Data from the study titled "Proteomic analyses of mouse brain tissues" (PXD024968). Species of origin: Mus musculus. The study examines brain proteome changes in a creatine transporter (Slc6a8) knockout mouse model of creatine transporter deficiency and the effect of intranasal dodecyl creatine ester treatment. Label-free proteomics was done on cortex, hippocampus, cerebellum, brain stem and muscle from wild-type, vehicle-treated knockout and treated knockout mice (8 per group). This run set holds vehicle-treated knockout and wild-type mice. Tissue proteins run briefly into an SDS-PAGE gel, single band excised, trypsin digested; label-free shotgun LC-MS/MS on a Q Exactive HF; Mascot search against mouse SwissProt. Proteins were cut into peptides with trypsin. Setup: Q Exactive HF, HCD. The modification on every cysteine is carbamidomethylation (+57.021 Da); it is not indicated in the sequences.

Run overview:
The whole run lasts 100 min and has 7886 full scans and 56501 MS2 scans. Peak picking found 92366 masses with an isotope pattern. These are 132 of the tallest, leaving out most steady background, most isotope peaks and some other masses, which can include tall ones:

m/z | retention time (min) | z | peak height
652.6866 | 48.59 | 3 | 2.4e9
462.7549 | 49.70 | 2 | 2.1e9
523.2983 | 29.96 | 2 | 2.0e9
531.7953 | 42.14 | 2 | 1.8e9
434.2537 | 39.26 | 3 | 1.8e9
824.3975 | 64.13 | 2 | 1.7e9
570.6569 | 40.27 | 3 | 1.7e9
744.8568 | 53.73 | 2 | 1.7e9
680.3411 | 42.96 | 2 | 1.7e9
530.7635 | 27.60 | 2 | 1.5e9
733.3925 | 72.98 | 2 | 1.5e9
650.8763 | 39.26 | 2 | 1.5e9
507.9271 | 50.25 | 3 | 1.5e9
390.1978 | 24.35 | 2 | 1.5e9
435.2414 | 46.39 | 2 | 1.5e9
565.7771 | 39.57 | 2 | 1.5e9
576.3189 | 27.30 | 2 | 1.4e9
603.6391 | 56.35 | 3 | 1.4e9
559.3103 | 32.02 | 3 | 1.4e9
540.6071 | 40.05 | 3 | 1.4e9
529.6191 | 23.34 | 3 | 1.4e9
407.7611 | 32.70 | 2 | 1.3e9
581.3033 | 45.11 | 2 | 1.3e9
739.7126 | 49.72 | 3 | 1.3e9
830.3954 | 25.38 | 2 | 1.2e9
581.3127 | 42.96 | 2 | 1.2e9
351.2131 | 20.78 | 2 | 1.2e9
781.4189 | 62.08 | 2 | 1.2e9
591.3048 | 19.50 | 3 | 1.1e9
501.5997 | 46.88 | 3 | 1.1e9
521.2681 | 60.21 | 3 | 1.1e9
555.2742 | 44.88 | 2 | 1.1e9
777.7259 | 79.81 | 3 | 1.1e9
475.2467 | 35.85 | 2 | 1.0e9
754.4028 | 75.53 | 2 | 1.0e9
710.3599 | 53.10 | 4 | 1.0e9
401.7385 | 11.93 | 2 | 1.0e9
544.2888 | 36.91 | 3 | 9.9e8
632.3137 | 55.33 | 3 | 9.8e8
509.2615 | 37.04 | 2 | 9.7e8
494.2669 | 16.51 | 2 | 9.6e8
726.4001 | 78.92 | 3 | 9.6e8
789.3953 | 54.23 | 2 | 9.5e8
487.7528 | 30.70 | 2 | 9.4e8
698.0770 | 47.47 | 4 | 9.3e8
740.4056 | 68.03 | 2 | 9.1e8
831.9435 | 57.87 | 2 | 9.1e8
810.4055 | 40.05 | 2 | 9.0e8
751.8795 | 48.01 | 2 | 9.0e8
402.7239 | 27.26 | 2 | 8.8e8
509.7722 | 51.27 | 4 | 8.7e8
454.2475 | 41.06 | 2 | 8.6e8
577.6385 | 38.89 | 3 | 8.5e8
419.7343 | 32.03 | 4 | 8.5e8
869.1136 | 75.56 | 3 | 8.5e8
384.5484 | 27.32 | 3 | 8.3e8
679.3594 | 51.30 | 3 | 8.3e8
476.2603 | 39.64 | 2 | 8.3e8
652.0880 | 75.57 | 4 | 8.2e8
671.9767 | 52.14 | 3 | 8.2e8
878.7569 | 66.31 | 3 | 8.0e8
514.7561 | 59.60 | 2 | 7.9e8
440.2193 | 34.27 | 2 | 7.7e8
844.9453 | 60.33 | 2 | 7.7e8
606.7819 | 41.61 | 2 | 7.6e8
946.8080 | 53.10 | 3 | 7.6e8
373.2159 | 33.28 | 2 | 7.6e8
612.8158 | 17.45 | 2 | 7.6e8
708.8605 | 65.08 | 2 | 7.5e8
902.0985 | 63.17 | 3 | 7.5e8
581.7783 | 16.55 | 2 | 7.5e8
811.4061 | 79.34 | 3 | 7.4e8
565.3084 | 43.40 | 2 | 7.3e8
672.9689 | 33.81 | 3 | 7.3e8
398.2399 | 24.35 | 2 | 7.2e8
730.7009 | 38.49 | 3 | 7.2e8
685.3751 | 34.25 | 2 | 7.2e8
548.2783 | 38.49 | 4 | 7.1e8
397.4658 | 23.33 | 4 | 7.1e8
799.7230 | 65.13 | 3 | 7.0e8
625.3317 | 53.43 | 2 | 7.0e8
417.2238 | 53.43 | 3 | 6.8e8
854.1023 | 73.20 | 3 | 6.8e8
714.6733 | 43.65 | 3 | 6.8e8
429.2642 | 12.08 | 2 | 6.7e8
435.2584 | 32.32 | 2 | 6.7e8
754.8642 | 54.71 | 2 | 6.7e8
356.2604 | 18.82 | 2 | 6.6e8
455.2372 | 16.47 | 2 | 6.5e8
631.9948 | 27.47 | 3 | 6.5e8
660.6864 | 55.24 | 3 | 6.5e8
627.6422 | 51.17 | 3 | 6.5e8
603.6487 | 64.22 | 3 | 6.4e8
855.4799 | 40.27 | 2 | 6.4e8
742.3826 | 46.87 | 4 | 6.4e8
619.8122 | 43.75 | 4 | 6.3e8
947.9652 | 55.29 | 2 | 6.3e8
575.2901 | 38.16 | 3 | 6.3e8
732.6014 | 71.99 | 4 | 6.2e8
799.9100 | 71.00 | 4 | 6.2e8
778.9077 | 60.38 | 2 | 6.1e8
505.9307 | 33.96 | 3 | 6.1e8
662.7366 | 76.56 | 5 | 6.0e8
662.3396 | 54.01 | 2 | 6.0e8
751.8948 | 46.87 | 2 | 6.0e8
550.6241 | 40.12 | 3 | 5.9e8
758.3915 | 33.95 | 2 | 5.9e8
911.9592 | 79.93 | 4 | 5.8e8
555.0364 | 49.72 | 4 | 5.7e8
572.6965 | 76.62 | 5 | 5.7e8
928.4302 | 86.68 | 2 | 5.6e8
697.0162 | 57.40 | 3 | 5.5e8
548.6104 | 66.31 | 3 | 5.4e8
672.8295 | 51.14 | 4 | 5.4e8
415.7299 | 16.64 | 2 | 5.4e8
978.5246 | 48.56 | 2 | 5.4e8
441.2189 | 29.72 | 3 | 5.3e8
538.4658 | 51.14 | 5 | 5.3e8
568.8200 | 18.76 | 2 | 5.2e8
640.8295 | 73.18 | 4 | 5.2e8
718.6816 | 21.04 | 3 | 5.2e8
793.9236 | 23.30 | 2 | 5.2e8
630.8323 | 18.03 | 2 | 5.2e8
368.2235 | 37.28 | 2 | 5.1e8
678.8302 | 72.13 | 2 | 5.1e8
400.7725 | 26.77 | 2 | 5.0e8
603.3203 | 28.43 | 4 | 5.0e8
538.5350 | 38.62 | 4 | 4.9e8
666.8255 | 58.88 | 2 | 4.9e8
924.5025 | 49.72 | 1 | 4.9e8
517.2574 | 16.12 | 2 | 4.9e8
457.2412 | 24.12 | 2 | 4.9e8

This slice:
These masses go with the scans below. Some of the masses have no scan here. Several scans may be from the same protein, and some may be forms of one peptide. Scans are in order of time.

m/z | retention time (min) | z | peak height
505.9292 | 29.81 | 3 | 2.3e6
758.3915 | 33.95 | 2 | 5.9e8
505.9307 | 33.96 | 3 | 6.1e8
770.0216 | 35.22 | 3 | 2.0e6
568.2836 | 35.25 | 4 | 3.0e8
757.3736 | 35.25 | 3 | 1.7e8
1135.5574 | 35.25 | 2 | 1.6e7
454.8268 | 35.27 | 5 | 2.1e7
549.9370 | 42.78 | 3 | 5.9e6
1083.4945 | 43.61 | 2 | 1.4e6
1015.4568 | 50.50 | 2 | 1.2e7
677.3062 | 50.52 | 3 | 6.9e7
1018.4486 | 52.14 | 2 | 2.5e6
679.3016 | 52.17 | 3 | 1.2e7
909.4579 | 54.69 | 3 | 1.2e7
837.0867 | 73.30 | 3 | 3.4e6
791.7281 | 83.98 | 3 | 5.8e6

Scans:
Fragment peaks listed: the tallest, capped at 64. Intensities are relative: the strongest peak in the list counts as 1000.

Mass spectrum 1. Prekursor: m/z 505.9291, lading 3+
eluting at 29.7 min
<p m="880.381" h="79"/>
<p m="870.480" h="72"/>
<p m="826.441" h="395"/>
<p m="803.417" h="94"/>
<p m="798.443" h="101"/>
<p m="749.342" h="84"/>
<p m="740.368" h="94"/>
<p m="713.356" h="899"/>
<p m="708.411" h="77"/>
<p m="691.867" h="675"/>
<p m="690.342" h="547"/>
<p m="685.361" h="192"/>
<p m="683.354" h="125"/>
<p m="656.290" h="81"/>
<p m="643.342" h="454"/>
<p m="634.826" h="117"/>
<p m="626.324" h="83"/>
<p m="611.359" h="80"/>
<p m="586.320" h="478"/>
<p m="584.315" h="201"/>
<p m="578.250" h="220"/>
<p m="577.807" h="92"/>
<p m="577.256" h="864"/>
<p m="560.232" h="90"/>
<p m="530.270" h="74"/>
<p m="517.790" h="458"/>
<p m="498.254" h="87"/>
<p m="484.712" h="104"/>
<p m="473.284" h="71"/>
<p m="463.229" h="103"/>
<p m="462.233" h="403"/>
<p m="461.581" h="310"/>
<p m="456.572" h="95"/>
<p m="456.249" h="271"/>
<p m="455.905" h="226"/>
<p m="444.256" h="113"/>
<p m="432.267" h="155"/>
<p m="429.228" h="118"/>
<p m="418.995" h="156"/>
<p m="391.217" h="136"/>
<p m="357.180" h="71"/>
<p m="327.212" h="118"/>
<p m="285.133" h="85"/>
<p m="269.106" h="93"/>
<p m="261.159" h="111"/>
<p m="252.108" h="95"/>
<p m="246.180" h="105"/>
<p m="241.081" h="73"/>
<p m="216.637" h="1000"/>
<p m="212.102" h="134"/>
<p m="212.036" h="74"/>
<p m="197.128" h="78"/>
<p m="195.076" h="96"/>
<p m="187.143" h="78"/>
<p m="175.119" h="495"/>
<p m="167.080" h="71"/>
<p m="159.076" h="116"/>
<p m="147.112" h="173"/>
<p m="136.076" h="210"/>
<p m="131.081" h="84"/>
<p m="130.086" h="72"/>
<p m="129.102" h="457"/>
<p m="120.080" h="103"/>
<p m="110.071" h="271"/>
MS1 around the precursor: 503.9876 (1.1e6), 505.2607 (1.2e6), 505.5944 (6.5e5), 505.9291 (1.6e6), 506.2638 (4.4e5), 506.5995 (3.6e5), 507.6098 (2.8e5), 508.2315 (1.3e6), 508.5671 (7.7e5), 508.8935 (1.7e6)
Interpreted peaks: {"175.119": "y1 +R", "462.233": "y4 +ASE", "577.256": "y5 +D", "690.342": "y6 +L", "803.417": "y7 +L", "327.212": "b3 +RVA", "456.249": "b4 +E", "584.315": "b5 +Q", "713.356": "b6 +E", "357.180": "b6++", "826.441": "b7 +L", "560.232": "y5-NH3", "120.080": "b2-NH3++", "685.361": "a6", "798.443": "a7"}
Top candidate: RVAEQELLDASER
Assignment confidence: very strong, 99%
Lower-ranked matches: none close
Source protein: Myosin-4 (Myh4, Q5SX39)

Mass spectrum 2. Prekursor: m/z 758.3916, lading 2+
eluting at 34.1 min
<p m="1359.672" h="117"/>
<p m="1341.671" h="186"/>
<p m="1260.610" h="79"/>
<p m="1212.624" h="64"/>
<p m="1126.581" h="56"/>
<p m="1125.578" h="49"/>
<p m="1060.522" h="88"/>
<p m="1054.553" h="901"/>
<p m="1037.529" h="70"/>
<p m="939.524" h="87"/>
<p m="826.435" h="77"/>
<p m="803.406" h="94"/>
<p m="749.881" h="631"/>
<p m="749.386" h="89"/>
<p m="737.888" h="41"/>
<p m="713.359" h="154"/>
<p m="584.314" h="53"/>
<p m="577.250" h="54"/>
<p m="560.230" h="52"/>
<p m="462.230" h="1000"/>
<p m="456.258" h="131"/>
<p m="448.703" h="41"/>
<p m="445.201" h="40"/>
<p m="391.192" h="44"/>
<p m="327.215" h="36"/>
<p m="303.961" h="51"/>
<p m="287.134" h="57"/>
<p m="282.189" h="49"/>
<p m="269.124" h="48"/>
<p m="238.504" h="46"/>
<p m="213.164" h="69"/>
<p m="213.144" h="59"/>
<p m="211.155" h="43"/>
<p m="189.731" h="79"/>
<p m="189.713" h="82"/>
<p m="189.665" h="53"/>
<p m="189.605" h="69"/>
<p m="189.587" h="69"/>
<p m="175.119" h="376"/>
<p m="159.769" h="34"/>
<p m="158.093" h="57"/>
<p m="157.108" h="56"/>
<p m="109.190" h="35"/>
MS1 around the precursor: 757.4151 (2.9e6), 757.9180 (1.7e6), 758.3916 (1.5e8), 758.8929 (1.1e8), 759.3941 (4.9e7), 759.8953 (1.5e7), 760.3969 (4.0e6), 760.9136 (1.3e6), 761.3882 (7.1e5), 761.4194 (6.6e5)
Same neutral mass as scan 1, at another charge, but 4 min later. The peaks in common include that scan's b3, b4, b5, b6, b7, y1, y4 and y5.
Interpreted peaks: {"175.119": "y1 +R", "391.192": "y3 +SE", "462.230": "y4 +A", "577.250": "y5 +D", "1060.522": "y9", "1260.610": "y11 +AE", "1359.672": "y12 +V", "327.215": "b3 +RVA", "456.258": "b4 +E", "584.314": "b5 +Q", "713.359": "b6 +E", "826.435": "b7 +L", "939.524": "b8 +L", "1054.553": "b9 +D", "1125.578": "b10 +A", "1212.624": "b11 +S", "1341.671": "b12 +E", "157.108": "y1-H2O", "158.093": "y1-NH3", "287.134": "y2-NH3", "445.201": "y4-NH3", "560.230": "y5-NH3", "1037.529": "b9-NH3", "749.386": "precursor-H2O++", "749.881": "precursor-NH3++", "1126.581": "b10 iso1"}
Top candidate: RVAEQELLDASER
Assignment confidence: very strong, 99%
Lower-ranked matches: none close
Source protein: Myosin-4 (Myh4, Q5SX39)

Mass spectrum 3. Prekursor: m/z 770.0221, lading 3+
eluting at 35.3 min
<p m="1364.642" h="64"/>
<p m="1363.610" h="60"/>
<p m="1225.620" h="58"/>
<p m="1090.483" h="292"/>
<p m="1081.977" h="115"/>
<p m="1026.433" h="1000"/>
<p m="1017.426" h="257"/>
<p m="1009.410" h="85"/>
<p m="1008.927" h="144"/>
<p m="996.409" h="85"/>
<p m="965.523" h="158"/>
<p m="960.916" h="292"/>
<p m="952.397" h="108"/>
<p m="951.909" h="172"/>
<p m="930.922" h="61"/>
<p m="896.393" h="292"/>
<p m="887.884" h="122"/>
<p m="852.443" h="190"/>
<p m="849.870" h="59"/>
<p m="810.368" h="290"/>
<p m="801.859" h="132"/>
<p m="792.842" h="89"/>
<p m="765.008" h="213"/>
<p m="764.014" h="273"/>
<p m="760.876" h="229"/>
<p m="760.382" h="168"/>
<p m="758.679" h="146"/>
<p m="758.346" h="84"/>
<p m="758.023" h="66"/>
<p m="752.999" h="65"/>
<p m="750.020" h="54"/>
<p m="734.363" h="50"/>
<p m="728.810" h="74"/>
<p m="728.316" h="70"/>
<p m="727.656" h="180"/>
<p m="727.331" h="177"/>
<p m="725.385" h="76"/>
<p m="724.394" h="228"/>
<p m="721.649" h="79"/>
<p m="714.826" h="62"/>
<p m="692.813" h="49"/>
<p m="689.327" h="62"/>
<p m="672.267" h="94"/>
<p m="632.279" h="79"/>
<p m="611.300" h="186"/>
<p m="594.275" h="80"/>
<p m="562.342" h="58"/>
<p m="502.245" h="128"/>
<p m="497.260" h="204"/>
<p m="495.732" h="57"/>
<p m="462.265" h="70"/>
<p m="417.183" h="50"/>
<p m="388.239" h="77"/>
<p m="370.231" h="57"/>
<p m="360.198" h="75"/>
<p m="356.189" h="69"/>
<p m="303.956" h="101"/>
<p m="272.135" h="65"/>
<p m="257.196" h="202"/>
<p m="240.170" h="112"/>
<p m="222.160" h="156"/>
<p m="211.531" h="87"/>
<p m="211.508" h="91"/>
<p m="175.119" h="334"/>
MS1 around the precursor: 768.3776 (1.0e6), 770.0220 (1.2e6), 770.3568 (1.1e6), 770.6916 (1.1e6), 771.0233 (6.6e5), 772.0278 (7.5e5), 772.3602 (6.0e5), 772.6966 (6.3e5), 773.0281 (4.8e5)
Interpreted peaks: {"175.119": "y1 +R", "360.198": "y3 +AN", "497.260": "y4 +H", "611.300": "y5 +N", "724.394": "y6 +L", "852.443": "y7 +Q", "965.523": "y8 +I", "632.279": "y10++ +ME(ca)", "810.368": "y13++ +LNE", "896.393": "y15++ +GD", "960.916": "y16++ +E", "1026.433": "y17++ +M", "1090.483": "y18++ +K", "257.196": "b2 +KK", "388.239": "b3 +M", "689.327": "b6 +EGD", "672.267": "b11++", "728.810": "b12++ +I", "792.842": "b13++ +Q", "272.135": "y2-NH3", "594.275": "y5-NH3", "801.859": "y13-NH3++", "887.884": "y15-NH3++", "951.909": "y16-H2O++", "952.397": "y16-NH3++", "1017.426": "y17-H2O++", "1081.977": "y18-NH3++", "240.170": "b2-NH3", "370.231": "b3-H2O", "764.014": "precursor-H2O+++"}
Top candidate: KKMEGDLNEMEIQLNHANR + a calcium ion in place of two protons (+37.947 Da) (site open)
Assignment confidence: strong, 90%
Lower-ranked matches: none close
Source protein: Myosin-4 (Myh4, Q5SX39) (or a close relative)

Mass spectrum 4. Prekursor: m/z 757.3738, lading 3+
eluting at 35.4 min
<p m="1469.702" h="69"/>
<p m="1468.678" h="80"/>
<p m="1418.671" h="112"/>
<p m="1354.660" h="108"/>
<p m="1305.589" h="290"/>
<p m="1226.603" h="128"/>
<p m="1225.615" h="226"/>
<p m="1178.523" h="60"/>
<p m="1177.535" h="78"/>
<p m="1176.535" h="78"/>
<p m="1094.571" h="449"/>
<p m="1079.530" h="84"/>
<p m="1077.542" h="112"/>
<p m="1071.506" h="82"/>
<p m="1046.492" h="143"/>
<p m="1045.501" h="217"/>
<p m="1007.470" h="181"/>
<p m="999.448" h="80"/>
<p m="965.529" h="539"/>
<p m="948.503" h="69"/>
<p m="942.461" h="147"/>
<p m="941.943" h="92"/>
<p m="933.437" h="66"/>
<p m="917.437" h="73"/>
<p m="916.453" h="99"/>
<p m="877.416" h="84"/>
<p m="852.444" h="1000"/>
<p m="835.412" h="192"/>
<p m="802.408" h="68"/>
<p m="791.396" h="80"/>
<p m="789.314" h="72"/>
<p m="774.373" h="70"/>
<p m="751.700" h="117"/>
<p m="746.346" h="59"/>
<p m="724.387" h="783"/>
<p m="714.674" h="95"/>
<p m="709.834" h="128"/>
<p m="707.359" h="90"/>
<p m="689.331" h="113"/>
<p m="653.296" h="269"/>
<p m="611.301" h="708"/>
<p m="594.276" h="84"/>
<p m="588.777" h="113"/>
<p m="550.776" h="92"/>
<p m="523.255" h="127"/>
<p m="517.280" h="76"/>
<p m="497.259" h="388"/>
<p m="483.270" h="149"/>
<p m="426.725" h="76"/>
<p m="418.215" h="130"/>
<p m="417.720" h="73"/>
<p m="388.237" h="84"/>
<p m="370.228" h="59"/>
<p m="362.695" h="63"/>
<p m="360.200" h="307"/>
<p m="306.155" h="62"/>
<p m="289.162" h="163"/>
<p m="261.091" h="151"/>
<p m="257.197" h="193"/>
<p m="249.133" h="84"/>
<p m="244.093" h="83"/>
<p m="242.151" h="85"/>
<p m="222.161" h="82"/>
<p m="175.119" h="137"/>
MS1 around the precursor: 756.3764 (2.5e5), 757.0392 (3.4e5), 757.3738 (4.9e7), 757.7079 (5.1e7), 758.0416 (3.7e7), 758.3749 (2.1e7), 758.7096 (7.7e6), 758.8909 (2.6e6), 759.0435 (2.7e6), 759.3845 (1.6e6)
Relative to scan 3, the neutral mass is about 37.94 Da lighter. The peaks in common include that scan's b6, y1, y3, y4, y5, y6, y7 and y8. Shifted by that mass, divided by the ion's charge: scan 3's b11++ to 653.296, b12++ to 709.834, y13++ to 791.396, y15++ to 877.416, y16++ to 941.943.
Interpreted peaks: {"175.119": "y1 +R", "289.162": "y2 +N", "360.200": "y3 +A", "497.259": "y4 +H", "249.133": "y4++", "611.301": "y5 +N", "306.155": "y5++", "724.387": "y6 +L", "362.695": "y6++", "852.444": "y7 +Q", "426.725": "y7++", "965.529": "y8 +I", "483.270": "y8++", "1094.571": "y9 +E", "1225.615": "y10 +M", "1354.660": "y11 +E", "791.396": "y13++ +LN", "877.416": "y15++ +GD", "941.943": "y16++ +E", "1007.470": "y17++ +M", "1071.506": "y18++ +K", "714.674": "y18+++", "257.197": "b2 +KK", "388.237": "b3 +M", "517.280": "b4 +E", "689.331": "b6 +GD", "802.408": "b7 +L", "916.453": "b8 +N", "1045.501": "b9 +E", "523.255": "b9++", "1176.535": "b10 +M", "588.777": "b10++", "1305.589": "b11 +E", "653.296": "b11++", "1418.671": "b12 +I", "709.834": "b12++", "594.276": "y5-NH3", "707.359": "y6-NH3", "835.412": "y7-NH3", "418.215": "y7-NH3++", "948.503": "y8-NH3", "1077.542": "y9-NH3", "933.437": "y16-NH3++", "370.228": "b3-H2O", "751.700": "precursor-NH3+++", "242.151": "int. IQ", "244.093": "int. NE", "261.091": "int. ME", "1177.535": "b10 iso1"}
Top candidate: KKMEGDLNEMEIQLNHANR
Assignment confidence: very strong, 99%
Lower-ranked matches: none close
Source protein: Myosin-4 (Myh4, Q5SX39) (or a close relative)

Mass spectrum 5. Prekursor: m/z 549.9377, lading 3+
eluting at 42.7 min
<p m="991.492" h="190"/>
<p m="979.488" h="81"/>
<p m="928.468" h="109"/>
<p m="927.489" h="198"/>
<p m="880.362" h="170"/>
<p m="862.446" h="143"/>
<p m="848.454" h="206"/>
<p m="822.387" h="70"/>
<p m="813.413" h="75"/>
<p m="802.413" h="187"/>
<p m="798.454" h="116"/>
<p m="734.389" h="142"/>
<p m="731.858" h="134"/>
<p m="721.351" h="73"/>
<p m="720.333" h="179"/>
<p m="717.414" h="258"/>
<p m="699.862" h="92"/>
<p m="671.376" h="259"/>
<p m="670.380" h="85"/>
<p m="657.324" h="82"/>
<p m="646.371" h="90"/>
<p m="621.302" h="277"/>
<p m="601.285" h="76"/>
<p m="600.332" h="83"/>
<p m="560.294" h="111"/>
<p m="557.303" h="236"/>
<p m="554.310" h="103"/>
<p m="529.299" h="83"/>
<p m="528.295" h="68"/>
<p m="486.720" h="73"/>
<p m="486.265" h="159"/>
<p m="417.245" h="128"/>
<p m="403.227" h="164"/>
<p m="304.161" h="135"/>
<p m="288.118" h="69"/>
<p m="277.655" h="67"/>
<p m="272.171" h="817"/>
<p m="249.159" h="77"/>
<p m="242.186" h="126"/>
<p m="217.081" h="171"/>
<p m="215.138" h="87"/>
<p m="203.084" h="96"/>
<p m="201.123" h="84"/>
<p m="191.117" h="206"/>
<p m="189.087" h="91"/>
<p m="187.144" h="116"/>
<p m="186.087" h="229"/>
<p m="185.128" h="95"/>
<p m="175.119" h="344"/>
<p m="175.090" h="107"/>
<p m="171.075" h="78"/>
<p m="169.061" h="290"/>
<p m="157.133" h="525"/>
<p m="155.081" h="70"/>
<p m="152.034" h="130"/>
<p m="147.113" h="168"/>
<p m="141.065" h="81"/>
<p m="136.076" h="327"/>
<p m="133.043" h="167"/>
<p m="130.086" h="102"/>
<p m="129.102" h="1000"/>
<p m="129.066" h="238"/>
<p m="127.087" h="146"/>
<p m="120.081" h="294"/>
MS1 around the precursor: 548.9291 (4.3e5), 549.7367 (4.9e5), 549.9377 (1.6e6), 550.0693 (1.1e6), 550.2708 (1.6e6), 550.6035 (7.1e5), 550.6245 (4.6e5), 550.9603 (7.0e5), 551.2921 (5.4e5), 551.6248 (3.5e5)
Interpreted peaks: {"175.119": "y1 +R", "304.161": "y2 +E", "403.227": "y3 +V", "621.302": "y5 +AM(ox)", "734.389": "y6 +L", "862.446": "y7 +Q", "991.492": "y8 +E", "560.294": "y9++ +K", "731.858": "y12++ +DDL", "186.087": "b2 +GQ", "657.324": "b6", "486.265": "y4-CH4SO", "557.303": "y5-CH4SO", "927.489": "y8-CH4SO", "528.295": "y9-CH4SO++", "699.862": "y12-CH4SO++", "169.061": "b2-NH3"}
Top candidate: GQDDLKEQLAM(ox)VER
Assignment confidence: very strong, 99%
Lower-ranked matches: none close
Source protein: Myosin-4 (Myh4, Q5SX39)
Apparently also in the isolation window: KAITDAAMMAEELKK [z=3] - y1 147.113, b5 529.299, b6 600.332, y6 717.414, b8 802.413, y7 848.454, y8 979.488

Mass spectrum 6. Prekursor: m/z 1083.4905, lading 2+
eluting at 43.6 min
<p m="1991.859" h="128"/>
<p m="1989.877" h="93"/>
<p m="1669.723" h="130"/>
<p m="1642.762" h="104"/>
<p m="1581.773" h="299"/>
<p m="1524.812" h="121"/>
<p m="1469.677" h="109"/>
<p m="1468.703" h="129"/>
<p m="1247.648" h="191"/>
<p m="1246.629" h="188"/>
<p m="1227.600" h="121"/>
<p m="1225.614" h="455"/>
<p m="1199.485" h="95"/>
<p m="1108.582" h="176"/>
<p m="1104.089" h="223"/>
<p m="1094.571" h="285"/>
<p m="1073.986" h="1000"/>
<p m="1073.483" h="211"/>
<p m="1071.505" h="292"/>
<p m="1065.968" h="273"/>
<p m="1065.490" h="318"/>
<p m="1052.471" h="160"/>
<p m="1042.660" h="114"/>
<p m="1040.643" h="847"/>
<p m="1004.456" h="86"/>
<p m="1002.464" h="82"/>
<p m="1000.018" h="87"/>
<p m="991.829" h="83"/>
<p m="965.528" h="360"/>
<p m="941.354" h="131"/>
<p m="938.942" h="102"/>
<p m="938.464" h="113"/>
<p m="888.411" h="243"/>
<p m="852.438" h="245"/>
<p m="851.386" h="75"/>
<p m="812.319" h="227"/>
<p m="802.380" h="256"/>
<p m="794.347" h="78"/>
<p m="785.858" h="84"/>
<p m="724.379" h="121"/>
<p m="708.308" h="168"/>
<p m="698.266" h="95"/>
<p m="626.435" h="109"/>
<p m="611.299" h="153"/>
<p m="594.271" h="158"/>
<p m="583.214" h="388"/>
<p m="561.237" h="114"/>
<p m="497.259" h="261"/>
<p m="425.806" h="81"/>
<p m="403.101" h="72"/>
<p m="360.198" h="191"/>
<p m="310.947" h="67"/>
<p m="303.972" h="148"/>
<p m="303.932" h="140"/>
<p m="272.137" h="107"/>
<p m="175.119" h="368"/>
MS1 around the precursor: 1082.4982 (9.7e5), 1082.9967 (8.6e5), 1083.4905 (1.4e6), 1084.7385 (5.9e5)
Relative to scan 4, the neutral mass is about 104.13 Da lighter. Shared peaks include scan 4's y3, y4, y5, y6, y7, y8, y9 and y10. Shifted by that mass: scan 4's b7 to 698.266 (b6 here), b8 to 812.319 (b7 here), b9 to 941.354 (b8 here).
Interpreted peaks: {"175.119": "y1 +R", "360.198": "y3 +AN", "497.259": "y4 +H", "611.299": "y5 +N", "724.379": "y6 +L", "852.438": "y7 +Q", "965.528": "y8 +I", "1094.571": "y9 +E", "1225.614": "y10 +M", "1468.703": "y12 +NE", "1581.773": "y13 +L", "698.266": "b6", "812.319": "b7 +N", "941.354": "b8 +E", "1669.723": "b14", "1991.859": "b17 +HAN", "272.137": "y2-NH3", "594.271": "y5-NH3"}
Top candidate: KMEGDLNEMEIQLNHANR plus an aluminium ion in place of three protons (+23.958 Da), site not determined
Assignment confidence: strong, 90%
Lower-ranked matches: none close
Source protein: Myosin-4 (Myh4, Q5SX39) (or a close relative)

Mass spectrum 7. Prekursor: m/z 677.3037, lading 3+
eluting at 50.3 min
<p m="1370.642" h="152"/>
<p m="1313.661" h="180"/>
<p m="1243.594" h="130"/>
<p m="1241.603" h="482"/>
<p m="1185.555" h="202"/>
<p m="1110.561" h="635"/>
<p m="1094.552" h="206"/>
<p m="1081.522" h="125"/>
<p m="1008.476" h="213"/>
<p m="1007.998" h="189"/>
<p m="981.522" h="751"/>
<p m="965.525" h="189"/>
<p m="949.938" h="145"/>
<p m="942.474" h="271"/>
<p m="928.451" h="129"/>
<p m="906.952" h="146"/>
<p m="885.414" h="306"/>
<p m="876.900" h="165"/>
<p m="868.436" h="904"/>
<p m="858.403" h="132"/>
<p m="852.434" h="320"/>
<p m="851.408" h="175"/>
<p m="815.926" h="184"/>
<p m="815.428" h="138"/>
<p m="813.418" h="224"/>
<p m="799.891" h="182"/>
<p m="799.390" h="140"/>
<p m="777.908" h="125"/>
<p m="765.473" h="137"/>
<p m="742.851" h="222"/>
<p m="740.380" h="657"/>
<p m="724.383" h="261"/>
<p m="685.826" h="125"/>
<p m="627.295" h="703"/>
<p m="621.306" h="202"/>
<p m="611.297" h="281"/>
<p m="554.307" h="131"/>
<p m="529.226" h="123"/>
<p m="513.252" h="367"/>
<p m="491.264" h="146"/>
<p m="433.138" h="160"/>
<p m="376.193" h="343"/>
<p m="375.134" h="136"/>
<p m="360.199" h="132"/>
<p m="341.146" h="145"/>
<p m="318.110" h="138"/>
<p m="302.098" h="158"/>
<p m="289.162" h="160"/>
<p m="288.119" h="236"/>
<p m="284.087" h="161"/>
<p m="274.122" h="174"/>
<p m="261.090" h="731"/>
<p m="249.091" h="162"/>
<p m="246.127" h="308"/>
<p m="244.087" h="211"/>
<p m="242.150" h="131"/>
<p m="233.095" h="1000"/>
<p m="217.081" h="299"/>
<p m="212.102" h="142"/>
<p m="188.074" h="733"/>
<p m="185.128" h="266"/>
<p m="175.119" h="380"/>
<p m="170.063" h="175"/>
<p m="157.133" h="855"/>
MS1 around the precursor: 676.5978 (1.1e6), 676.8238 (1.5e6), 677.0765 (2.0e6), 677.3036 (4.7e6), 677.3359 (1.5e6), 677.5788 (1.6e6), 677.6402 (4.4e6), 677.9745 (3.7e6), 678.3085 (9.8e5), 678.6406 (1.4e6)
Interpreted peaks: {"175.119": "y1 +R", "289.162": "y2 +N", "376.193": "y3 +S", "513.252": "y4 +H", "627.295": "y5 +N", "740.380": "y6 +L", "868.436": "y7 +Q", "981.522": "y8 +I", "491.264": "y8++", "1110.561": "y9 +E", "1241.603": "y10 +M", "621.306": "y10++", "1370.642": "y11 +E", "685.826": "y11++", "742.851": "y12++ +N", "799.390": "y13++ +L", "885.414": "y15++ +GD", "949.938": "y16++ +E", "261.090": "b2 +ME", "318.110": "b3 +G", "433.138": "b4 +D", "851.408": "y7-NH3", "876.900": "y15-NH3++", "233.095": "a2", "242.150": "int. IQ", "284.087": "int. EGD-H2O", "302.098": "int. EGD", "375.134": "int. NEM", "799.891": "y13++ iso1"}
Top candidate: MEGDLNEMEIQLNHSNR
Assignment confidence: strong, 85%
Lower-ranked matches: none close
Source protein: Myosin-1 (Myh1, Q5SX40) (or a close relative)

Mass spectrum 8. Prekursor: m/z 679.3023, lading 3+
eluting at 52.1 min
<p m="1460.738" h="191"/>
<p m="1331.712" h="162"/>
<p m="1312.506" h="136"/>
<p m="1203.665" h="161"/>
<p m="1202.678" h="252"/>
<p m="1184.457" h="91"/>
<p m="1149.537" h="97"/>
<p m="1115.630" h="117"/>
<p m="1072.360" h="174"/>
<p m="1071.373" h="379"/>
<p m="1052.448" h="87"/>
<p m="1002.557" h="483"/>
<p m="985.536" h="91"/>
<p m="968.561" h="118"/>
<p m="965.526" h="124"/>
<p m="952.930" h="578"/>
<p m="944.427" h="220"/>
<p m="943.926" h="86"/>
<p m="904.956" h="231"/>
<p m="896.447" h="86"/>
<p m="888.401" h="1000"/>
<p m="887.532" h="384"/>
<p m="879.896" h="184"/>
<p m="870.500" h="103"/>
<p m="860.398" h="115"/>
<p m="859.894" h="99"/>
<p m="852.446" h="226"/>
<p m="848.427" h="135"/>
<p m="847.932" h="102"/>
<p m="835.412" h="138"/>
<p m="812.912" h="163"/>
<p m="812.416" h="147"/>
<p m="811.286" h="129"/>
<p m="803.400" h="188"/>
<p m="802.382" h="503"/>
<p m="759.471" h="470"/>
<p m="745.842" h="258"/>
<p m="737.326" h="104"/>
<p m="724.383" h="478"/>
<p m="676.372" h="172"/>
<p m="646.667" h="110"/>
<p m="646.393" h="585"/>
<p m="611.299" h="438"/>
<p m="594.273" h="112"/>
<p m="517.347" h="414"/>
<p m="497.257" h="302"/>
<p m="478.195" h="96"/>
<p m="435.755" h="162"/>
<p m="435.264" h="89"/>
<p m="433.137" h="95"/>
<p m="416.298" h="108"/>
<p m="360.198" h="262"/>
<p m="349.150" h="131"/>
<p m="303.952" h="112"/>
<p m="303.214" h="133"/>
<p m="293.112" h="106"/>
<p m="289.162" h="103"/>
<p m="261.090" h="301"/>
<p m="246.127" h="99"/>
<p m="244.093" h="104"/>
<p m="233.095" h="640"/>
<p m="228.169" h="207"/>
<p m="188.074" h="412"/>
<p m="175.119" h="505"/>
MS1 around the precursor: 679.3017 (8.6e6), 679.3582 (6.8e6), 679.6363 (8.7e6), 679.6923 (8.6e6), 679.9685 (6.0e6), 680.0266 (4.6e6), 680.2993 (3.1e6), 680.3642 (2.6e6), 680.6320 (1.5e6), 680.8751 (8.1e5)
Compared with scan 4, the neutral mass is about 234.21 Da lighter. The peaks in common include that scan's y1, y2, y3, y4, y5, y6, y7 and y8. Moved by the same mass: that scan's b11 to 1071.373 (b9 here), b12 to 1184.457 (b10 here).
Interpreted peaks: {"175.119": "y1 +R", "289.162": "y2 +N", "360.198": "y3 +A", "497.257": "y4 +H", "611.299": "y5 +N", "724.383": "y6 +L", "852.446": "y7 +Q", "965.526": "y8 +I", "745.842": "y12++", "802.382": "y13++ +L", "859.894": "y14++ +D", "888.401": "y15++ +G", "952.930": "y16++ +E", "261.090": "b2 +ME", "433.137": "b4 +GD", "1071.373": "b9", "1184.457": "b10 +I", "1312.506": "b11 +Q", "594.273": "y5-NH3", "835.412": "y7-NH3", "737.326": "y12-NH3++", "879.896": "y15-NH3++", "943.926": "y16-H2O++", "233.095": "a2", "244.093": "int. NE", "860.398": "y14++ iso1"}
Top candidate: MEGDLNEMEIQLNHANR plus a sodium ion in place of a proton (+21.982 Da), site not determined
Assignment confidence: strong, 90%
Lower-ranked matches: none close
Source protein: Myosin-4 (Myh4, Q5SX39) (or a close relative)

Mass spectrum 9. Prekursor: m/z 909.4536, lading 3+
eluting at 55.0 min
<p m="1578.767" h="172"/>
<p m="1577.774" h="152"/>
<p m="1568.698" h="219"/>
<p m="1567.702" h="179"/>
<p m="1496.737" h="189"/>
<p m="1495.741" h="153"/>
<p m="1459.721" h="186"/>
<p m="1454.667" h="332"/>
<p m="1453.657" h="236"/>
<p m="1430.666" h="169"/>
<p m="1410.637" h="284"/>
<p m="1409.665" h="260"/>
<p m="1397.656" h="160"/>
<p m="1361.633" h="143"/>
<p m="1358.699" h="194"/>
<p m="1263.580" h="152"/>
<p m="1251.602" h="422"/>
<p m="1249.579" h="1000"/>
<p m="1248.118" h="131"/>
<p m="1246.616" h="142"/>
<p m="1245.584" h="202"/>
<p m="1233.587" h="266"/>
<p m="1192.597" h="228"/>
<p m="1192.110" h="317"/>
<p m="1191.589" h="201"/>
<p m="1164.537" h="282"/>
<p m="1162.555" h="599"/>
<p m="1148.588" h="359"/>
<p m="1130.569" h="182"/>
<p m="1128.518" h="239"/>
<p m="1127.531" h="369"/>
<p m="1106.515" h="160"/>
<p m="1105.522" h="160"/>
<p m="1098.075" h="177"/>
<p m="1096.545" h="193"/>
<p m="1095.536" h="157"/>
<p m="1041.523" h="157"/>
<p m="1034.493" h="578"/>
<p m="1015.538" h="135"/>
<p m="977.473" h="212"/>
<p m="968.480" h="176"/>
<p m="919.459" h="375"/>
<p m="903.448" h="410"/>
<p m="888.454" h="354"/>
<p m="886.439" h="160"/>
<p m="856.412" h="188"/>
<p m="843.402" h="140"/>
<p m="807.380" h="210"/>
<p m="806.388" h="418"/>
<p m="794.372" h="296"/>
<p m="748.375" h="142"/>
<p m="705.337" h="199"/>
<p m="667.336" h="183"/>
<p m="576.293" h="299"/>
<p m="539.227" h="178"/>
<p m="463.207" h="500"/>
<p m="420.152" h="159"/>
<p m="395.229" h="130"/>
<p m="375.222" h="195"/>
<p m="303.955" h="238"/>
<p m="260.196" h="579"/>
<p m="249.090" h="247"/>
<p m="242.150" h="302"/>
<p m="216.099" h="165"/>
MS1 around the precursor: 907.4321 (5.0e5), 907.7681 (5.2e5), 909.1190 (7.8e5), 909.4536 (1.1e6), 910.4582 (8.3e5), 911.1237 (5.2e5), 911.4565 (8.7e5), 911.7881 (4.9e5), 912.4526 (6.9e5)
Interpreted peaks: {"260.196": "y2 +LK", "375.222": "y3 +D", "1015.538": "y9", "1130.569": "y10 +D", "1245.584": "y11 +D", "1358.699": "y12 +L", "1495.741": "y13 +H", "748.375": "y13++", "977.473": "y17++", "1041.523": "y18++ +K", "1098.075": "y19++ +L", "1192.110": "y21++ +GM", "216.099": "b2 +NT", "856.412": "b15++", "968.480": "y17-H2O++", "1578.767": "b14-H2O", "903.448": "precursor-H2O+++", "1496.737": "y13 iso1"}
Top candidate: NTQGMLKDTQ(deam)LHLDDALRGQDDLK
Assignment confidence: moderate, 70%
Lower-ranked matches: none close
Source protein: Myosin-4 (Myh4, Q5SX39), if the peptide is right

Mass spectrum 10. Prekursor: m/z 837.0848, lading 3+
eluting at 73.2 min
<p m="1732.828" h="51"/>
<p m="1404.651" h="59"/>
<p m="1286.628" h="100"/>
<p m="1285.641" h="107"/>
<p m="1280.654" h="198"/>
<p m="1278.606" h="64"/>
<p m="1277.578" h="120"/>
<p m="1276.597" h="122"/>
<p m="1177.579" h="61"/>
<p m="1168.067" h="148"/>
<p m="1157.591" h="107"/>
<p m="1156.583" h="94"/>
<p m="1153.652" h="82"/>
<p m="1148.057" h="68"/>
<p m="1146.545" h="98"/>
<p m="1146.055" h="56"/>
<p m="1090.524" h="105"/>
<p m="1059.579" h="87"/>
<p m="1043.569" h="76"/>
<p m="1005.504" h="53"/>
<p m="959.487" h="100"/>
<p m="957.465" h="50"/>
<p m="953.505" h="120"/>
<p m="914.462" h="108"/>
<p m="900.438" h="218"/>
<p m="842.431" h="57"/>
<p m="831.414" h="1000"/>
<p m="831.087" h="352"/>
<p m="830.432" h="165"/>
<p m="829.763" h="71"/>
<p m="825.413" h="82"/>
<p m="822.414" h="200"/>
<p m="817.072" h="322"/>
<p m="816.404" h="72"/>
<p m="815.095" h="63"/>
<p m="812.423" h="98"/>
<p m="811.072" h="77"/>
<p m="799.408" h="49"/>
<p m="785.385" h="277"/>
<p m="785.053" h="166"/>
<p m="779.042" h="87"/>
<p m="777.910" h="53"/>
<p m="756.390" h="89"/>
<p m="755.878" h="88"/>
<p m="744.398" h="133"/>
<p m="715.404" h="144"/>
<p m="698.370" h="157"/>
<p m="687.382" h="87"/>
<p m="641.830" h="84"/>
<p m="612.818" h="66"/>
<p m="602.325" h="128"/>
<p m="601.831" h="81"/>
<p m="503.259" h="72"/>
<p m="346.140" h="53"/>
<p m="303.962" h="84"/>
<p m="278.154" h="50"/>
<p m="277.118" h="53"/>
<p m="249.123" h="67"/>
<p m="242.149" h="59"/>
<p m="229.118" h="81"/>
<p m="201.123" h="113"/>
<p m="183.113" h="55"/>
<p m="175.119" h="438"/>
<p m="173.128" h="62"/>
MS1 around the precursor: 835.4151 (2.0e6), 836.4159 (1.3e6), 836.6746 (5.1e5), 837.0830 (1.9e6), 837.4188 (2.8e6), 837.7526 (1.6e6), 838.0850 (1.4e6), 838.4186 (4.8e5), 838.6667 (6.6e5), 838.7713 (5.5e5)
Interpreted peaks: {"175.119": "y1 +R", "612.818": "y10++", "785.053": "y20+++", "914.462": "b8", "1156.583": "b10 +IE", "1285.641": "b11 +E", "777.910": "b13++ +LR", "1168.067": "b20++", "831.087": "precursor-H2O+++", "831.414": "precursor-NH3+++", "785.385": "y20+++ iso1", "1157.591": "b10 iso1"}
Top candidate: RANLMQAEIEELRASLEQTER + a sodium ion in place of a proton (+21.982 Da) (site open)
Assignment confidence: weak, 40%
Lower-ranked matches: none close
Source protein: Myosin-4 (Myh4, Q5SX39), if the peptide is right

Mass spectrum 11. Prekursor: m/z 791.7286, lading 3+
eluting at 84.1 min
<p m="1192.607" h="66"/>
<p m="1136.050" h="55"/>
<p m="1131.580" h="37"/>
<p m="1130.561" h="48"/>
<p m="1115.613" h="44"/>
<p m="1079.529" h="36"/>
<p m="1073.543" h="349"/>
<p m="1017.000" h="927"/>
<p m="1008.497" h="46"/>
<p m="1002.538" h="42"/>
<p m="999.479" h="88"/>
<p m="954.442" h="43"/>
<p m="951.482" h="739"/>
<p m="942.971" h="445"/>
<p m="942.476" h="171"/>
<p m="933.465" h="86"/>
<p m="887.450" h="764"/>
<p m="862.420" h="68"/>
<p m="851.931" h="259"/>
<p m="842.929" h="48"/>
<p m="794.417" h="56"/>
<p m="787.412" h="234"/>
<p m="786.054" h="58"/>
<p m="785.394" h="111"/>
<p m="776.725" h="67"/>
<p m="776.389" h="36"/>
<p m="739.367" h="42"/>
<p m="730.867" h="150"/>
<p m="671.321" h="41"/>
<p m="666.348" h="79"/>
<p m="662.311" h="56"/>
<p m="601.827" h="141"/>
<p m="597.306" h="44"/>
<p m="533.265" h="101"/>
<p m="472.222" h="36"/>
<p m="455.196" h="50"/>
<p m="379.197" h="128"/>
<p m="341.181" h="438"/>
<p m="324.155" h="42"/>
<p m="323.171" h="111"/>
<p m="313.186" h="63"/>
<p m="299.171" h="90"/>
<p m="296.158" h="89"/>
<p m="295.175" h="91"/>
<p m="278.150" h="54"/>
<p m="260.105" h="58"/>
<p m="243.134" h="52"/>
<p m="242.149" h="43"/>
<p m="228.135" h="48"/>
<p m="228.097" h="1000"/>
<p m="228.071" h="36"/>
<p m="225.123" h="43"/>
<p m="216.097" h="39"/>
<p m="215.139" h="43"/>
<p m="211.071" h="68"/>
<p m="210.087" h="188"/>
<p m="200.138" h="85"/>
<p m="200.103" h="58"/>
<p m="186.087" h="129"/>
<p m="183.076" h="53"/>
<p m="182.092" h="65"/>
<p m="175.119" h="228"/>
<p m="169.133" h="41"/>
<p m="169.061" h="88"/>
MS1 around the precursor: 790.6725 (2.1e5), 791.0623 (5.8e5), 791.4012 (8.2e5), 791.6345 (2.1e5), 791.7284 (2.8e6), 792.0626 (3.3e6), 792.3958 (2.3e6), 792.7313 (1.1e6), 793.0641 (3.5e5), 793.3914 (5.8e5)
Interpreted peaks: {"175.119": "y1 +R", "533.265": "y4 +QTE", "662.311": "y5 +E", "862.420": "y7 +SL", "933.465": "y8 +A", "601.827": "y10++ +LR", "666.348": "y11++ +E", "730.867": "y12++ +E", "787.412": "y13++ +I", "851.931": "y14++ +E", "887.450": "y15++ +A", "951.482": "y16++ +Q", "1017.000": "y17++ +M", "1073.543": "y18++ +L", "1130.561": "y19++ +N", "228.097": "b2 +(ac)-AN", "341.181": "b3 +L", "472.222": "b4 +M", "671.321": "b6 +QA", "379.197": "y6-H2O++", "842.929": "y14-H2O++", "942.476": "y16-H2O++", "942.971": "y16-NH3++", "1008.497": "y17-NH3++", "210.087": "b2-H2O", "211.071": "b2-NH3", "323.171": "b3-H2O", "324.155": "b3-NH3", "455.196": "b4-NH3", "200.103": "a2", "313.186": "a3", "786.054": "precursor-NH3+++", "200.138": "int. NL-CO", "215.139": "int. EI-CO", "225.123": "int. EI-H2O", "228.135": "int. NL", "243.134": "int. EI", "260.105": "int. MQ"}
Top candidate: (ac)-ANLMQAEIEELRASLEQTER
Assignment confidence: moderate, 70%
Lower-ranked matches: none close
Source protein: Myosin-4 (Myh4, Q5SX39), if the peptide is right

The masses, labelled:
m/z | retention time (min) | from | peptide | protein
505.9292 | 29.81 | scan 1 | RVAEQELLDASER | Myh4
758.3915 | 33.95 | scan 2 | RVAEQELLDASER | Myh4
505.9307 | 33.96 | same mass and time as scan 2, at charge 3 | RVAEQELLDASER | Myh4
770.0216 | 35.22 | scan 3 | KKMEGDLNEMEIQLNHANR, carrying a calcium ion in place of two protons (+37.947 Da) at an undetermined site | Myh4 (or a close relative)
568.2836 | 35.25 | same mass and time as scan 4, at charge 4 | KKMEGDLNEMEIQLNHANR | Myh4 (or a close relative)
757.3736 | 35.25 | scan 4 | KKMEGDLNEMEIQLNHANR | Myh4 (or a close relative)
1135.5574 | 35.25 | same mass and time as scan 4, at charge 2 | KKMEGDLNEMEIQLNHANR | Myh4 (or a close relative)
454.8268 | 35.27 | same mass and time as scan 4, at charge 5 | KKMEGDLNEMEIQLNHANR | Myh4 (or a close relative)
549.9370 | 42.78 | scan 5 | GQDDLKEQLAM(ox)VER | Myh4
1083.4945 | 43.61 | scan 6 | KMEGDLNEMEIQLNHANR, carrying an aluminium ion in place of three protons (+23.958 Da) at an undetermined site | Myh4 (or a close relative)
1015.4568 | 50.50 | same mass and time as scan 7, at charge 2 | MEGDLNEMEIQLNHSNR | Myh1 (or a close relative)
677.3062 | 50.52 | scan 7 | MEGDLNEMEIQLNHSNR | Myh1 (or a close relative)
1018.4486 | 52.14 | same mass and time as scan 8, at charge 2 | MEGDLNEMEIQLNHANR with a sodium ion in place of a proton (+21.982 Da); the site is not settled | Myh4 (or a close relative)
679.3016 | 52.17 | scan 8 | MEGDLNEMEIQLNHANR and a sodium ion in place of a proton (+21.982 Da), position not fixed by the fragments | Myh4 (or a close relative)
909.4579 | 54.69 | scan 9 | NTQGMLKDTQ(deam)LHLDDALRGQDDLK (uncertain) | Myh4, if the peptide is right
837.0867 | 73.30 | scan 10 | RANLMQAEIEELRASLEQTER, carrying a sodium ion in place of a proton (+21.982 Da) at an undetermined site (only a guess) | Myh4, if the peptide is right
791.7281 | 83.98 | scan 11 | (ac)-ANLMQAEIEELRASLEQTER (uncertain) | Myh4, if the peptide is right

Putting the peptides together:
- Scans 1, 2, 3, 4, 5, 6 and 8: 5 peptides of Myosin-4 (Myh4, Q5SX39). These scans cover residues 1620-1638, 1667-1680 and 1704-1716 of its 1939 residues. 3 of the peptides could also come from a close relative. Scans 9, 10 and 11 may belong here too.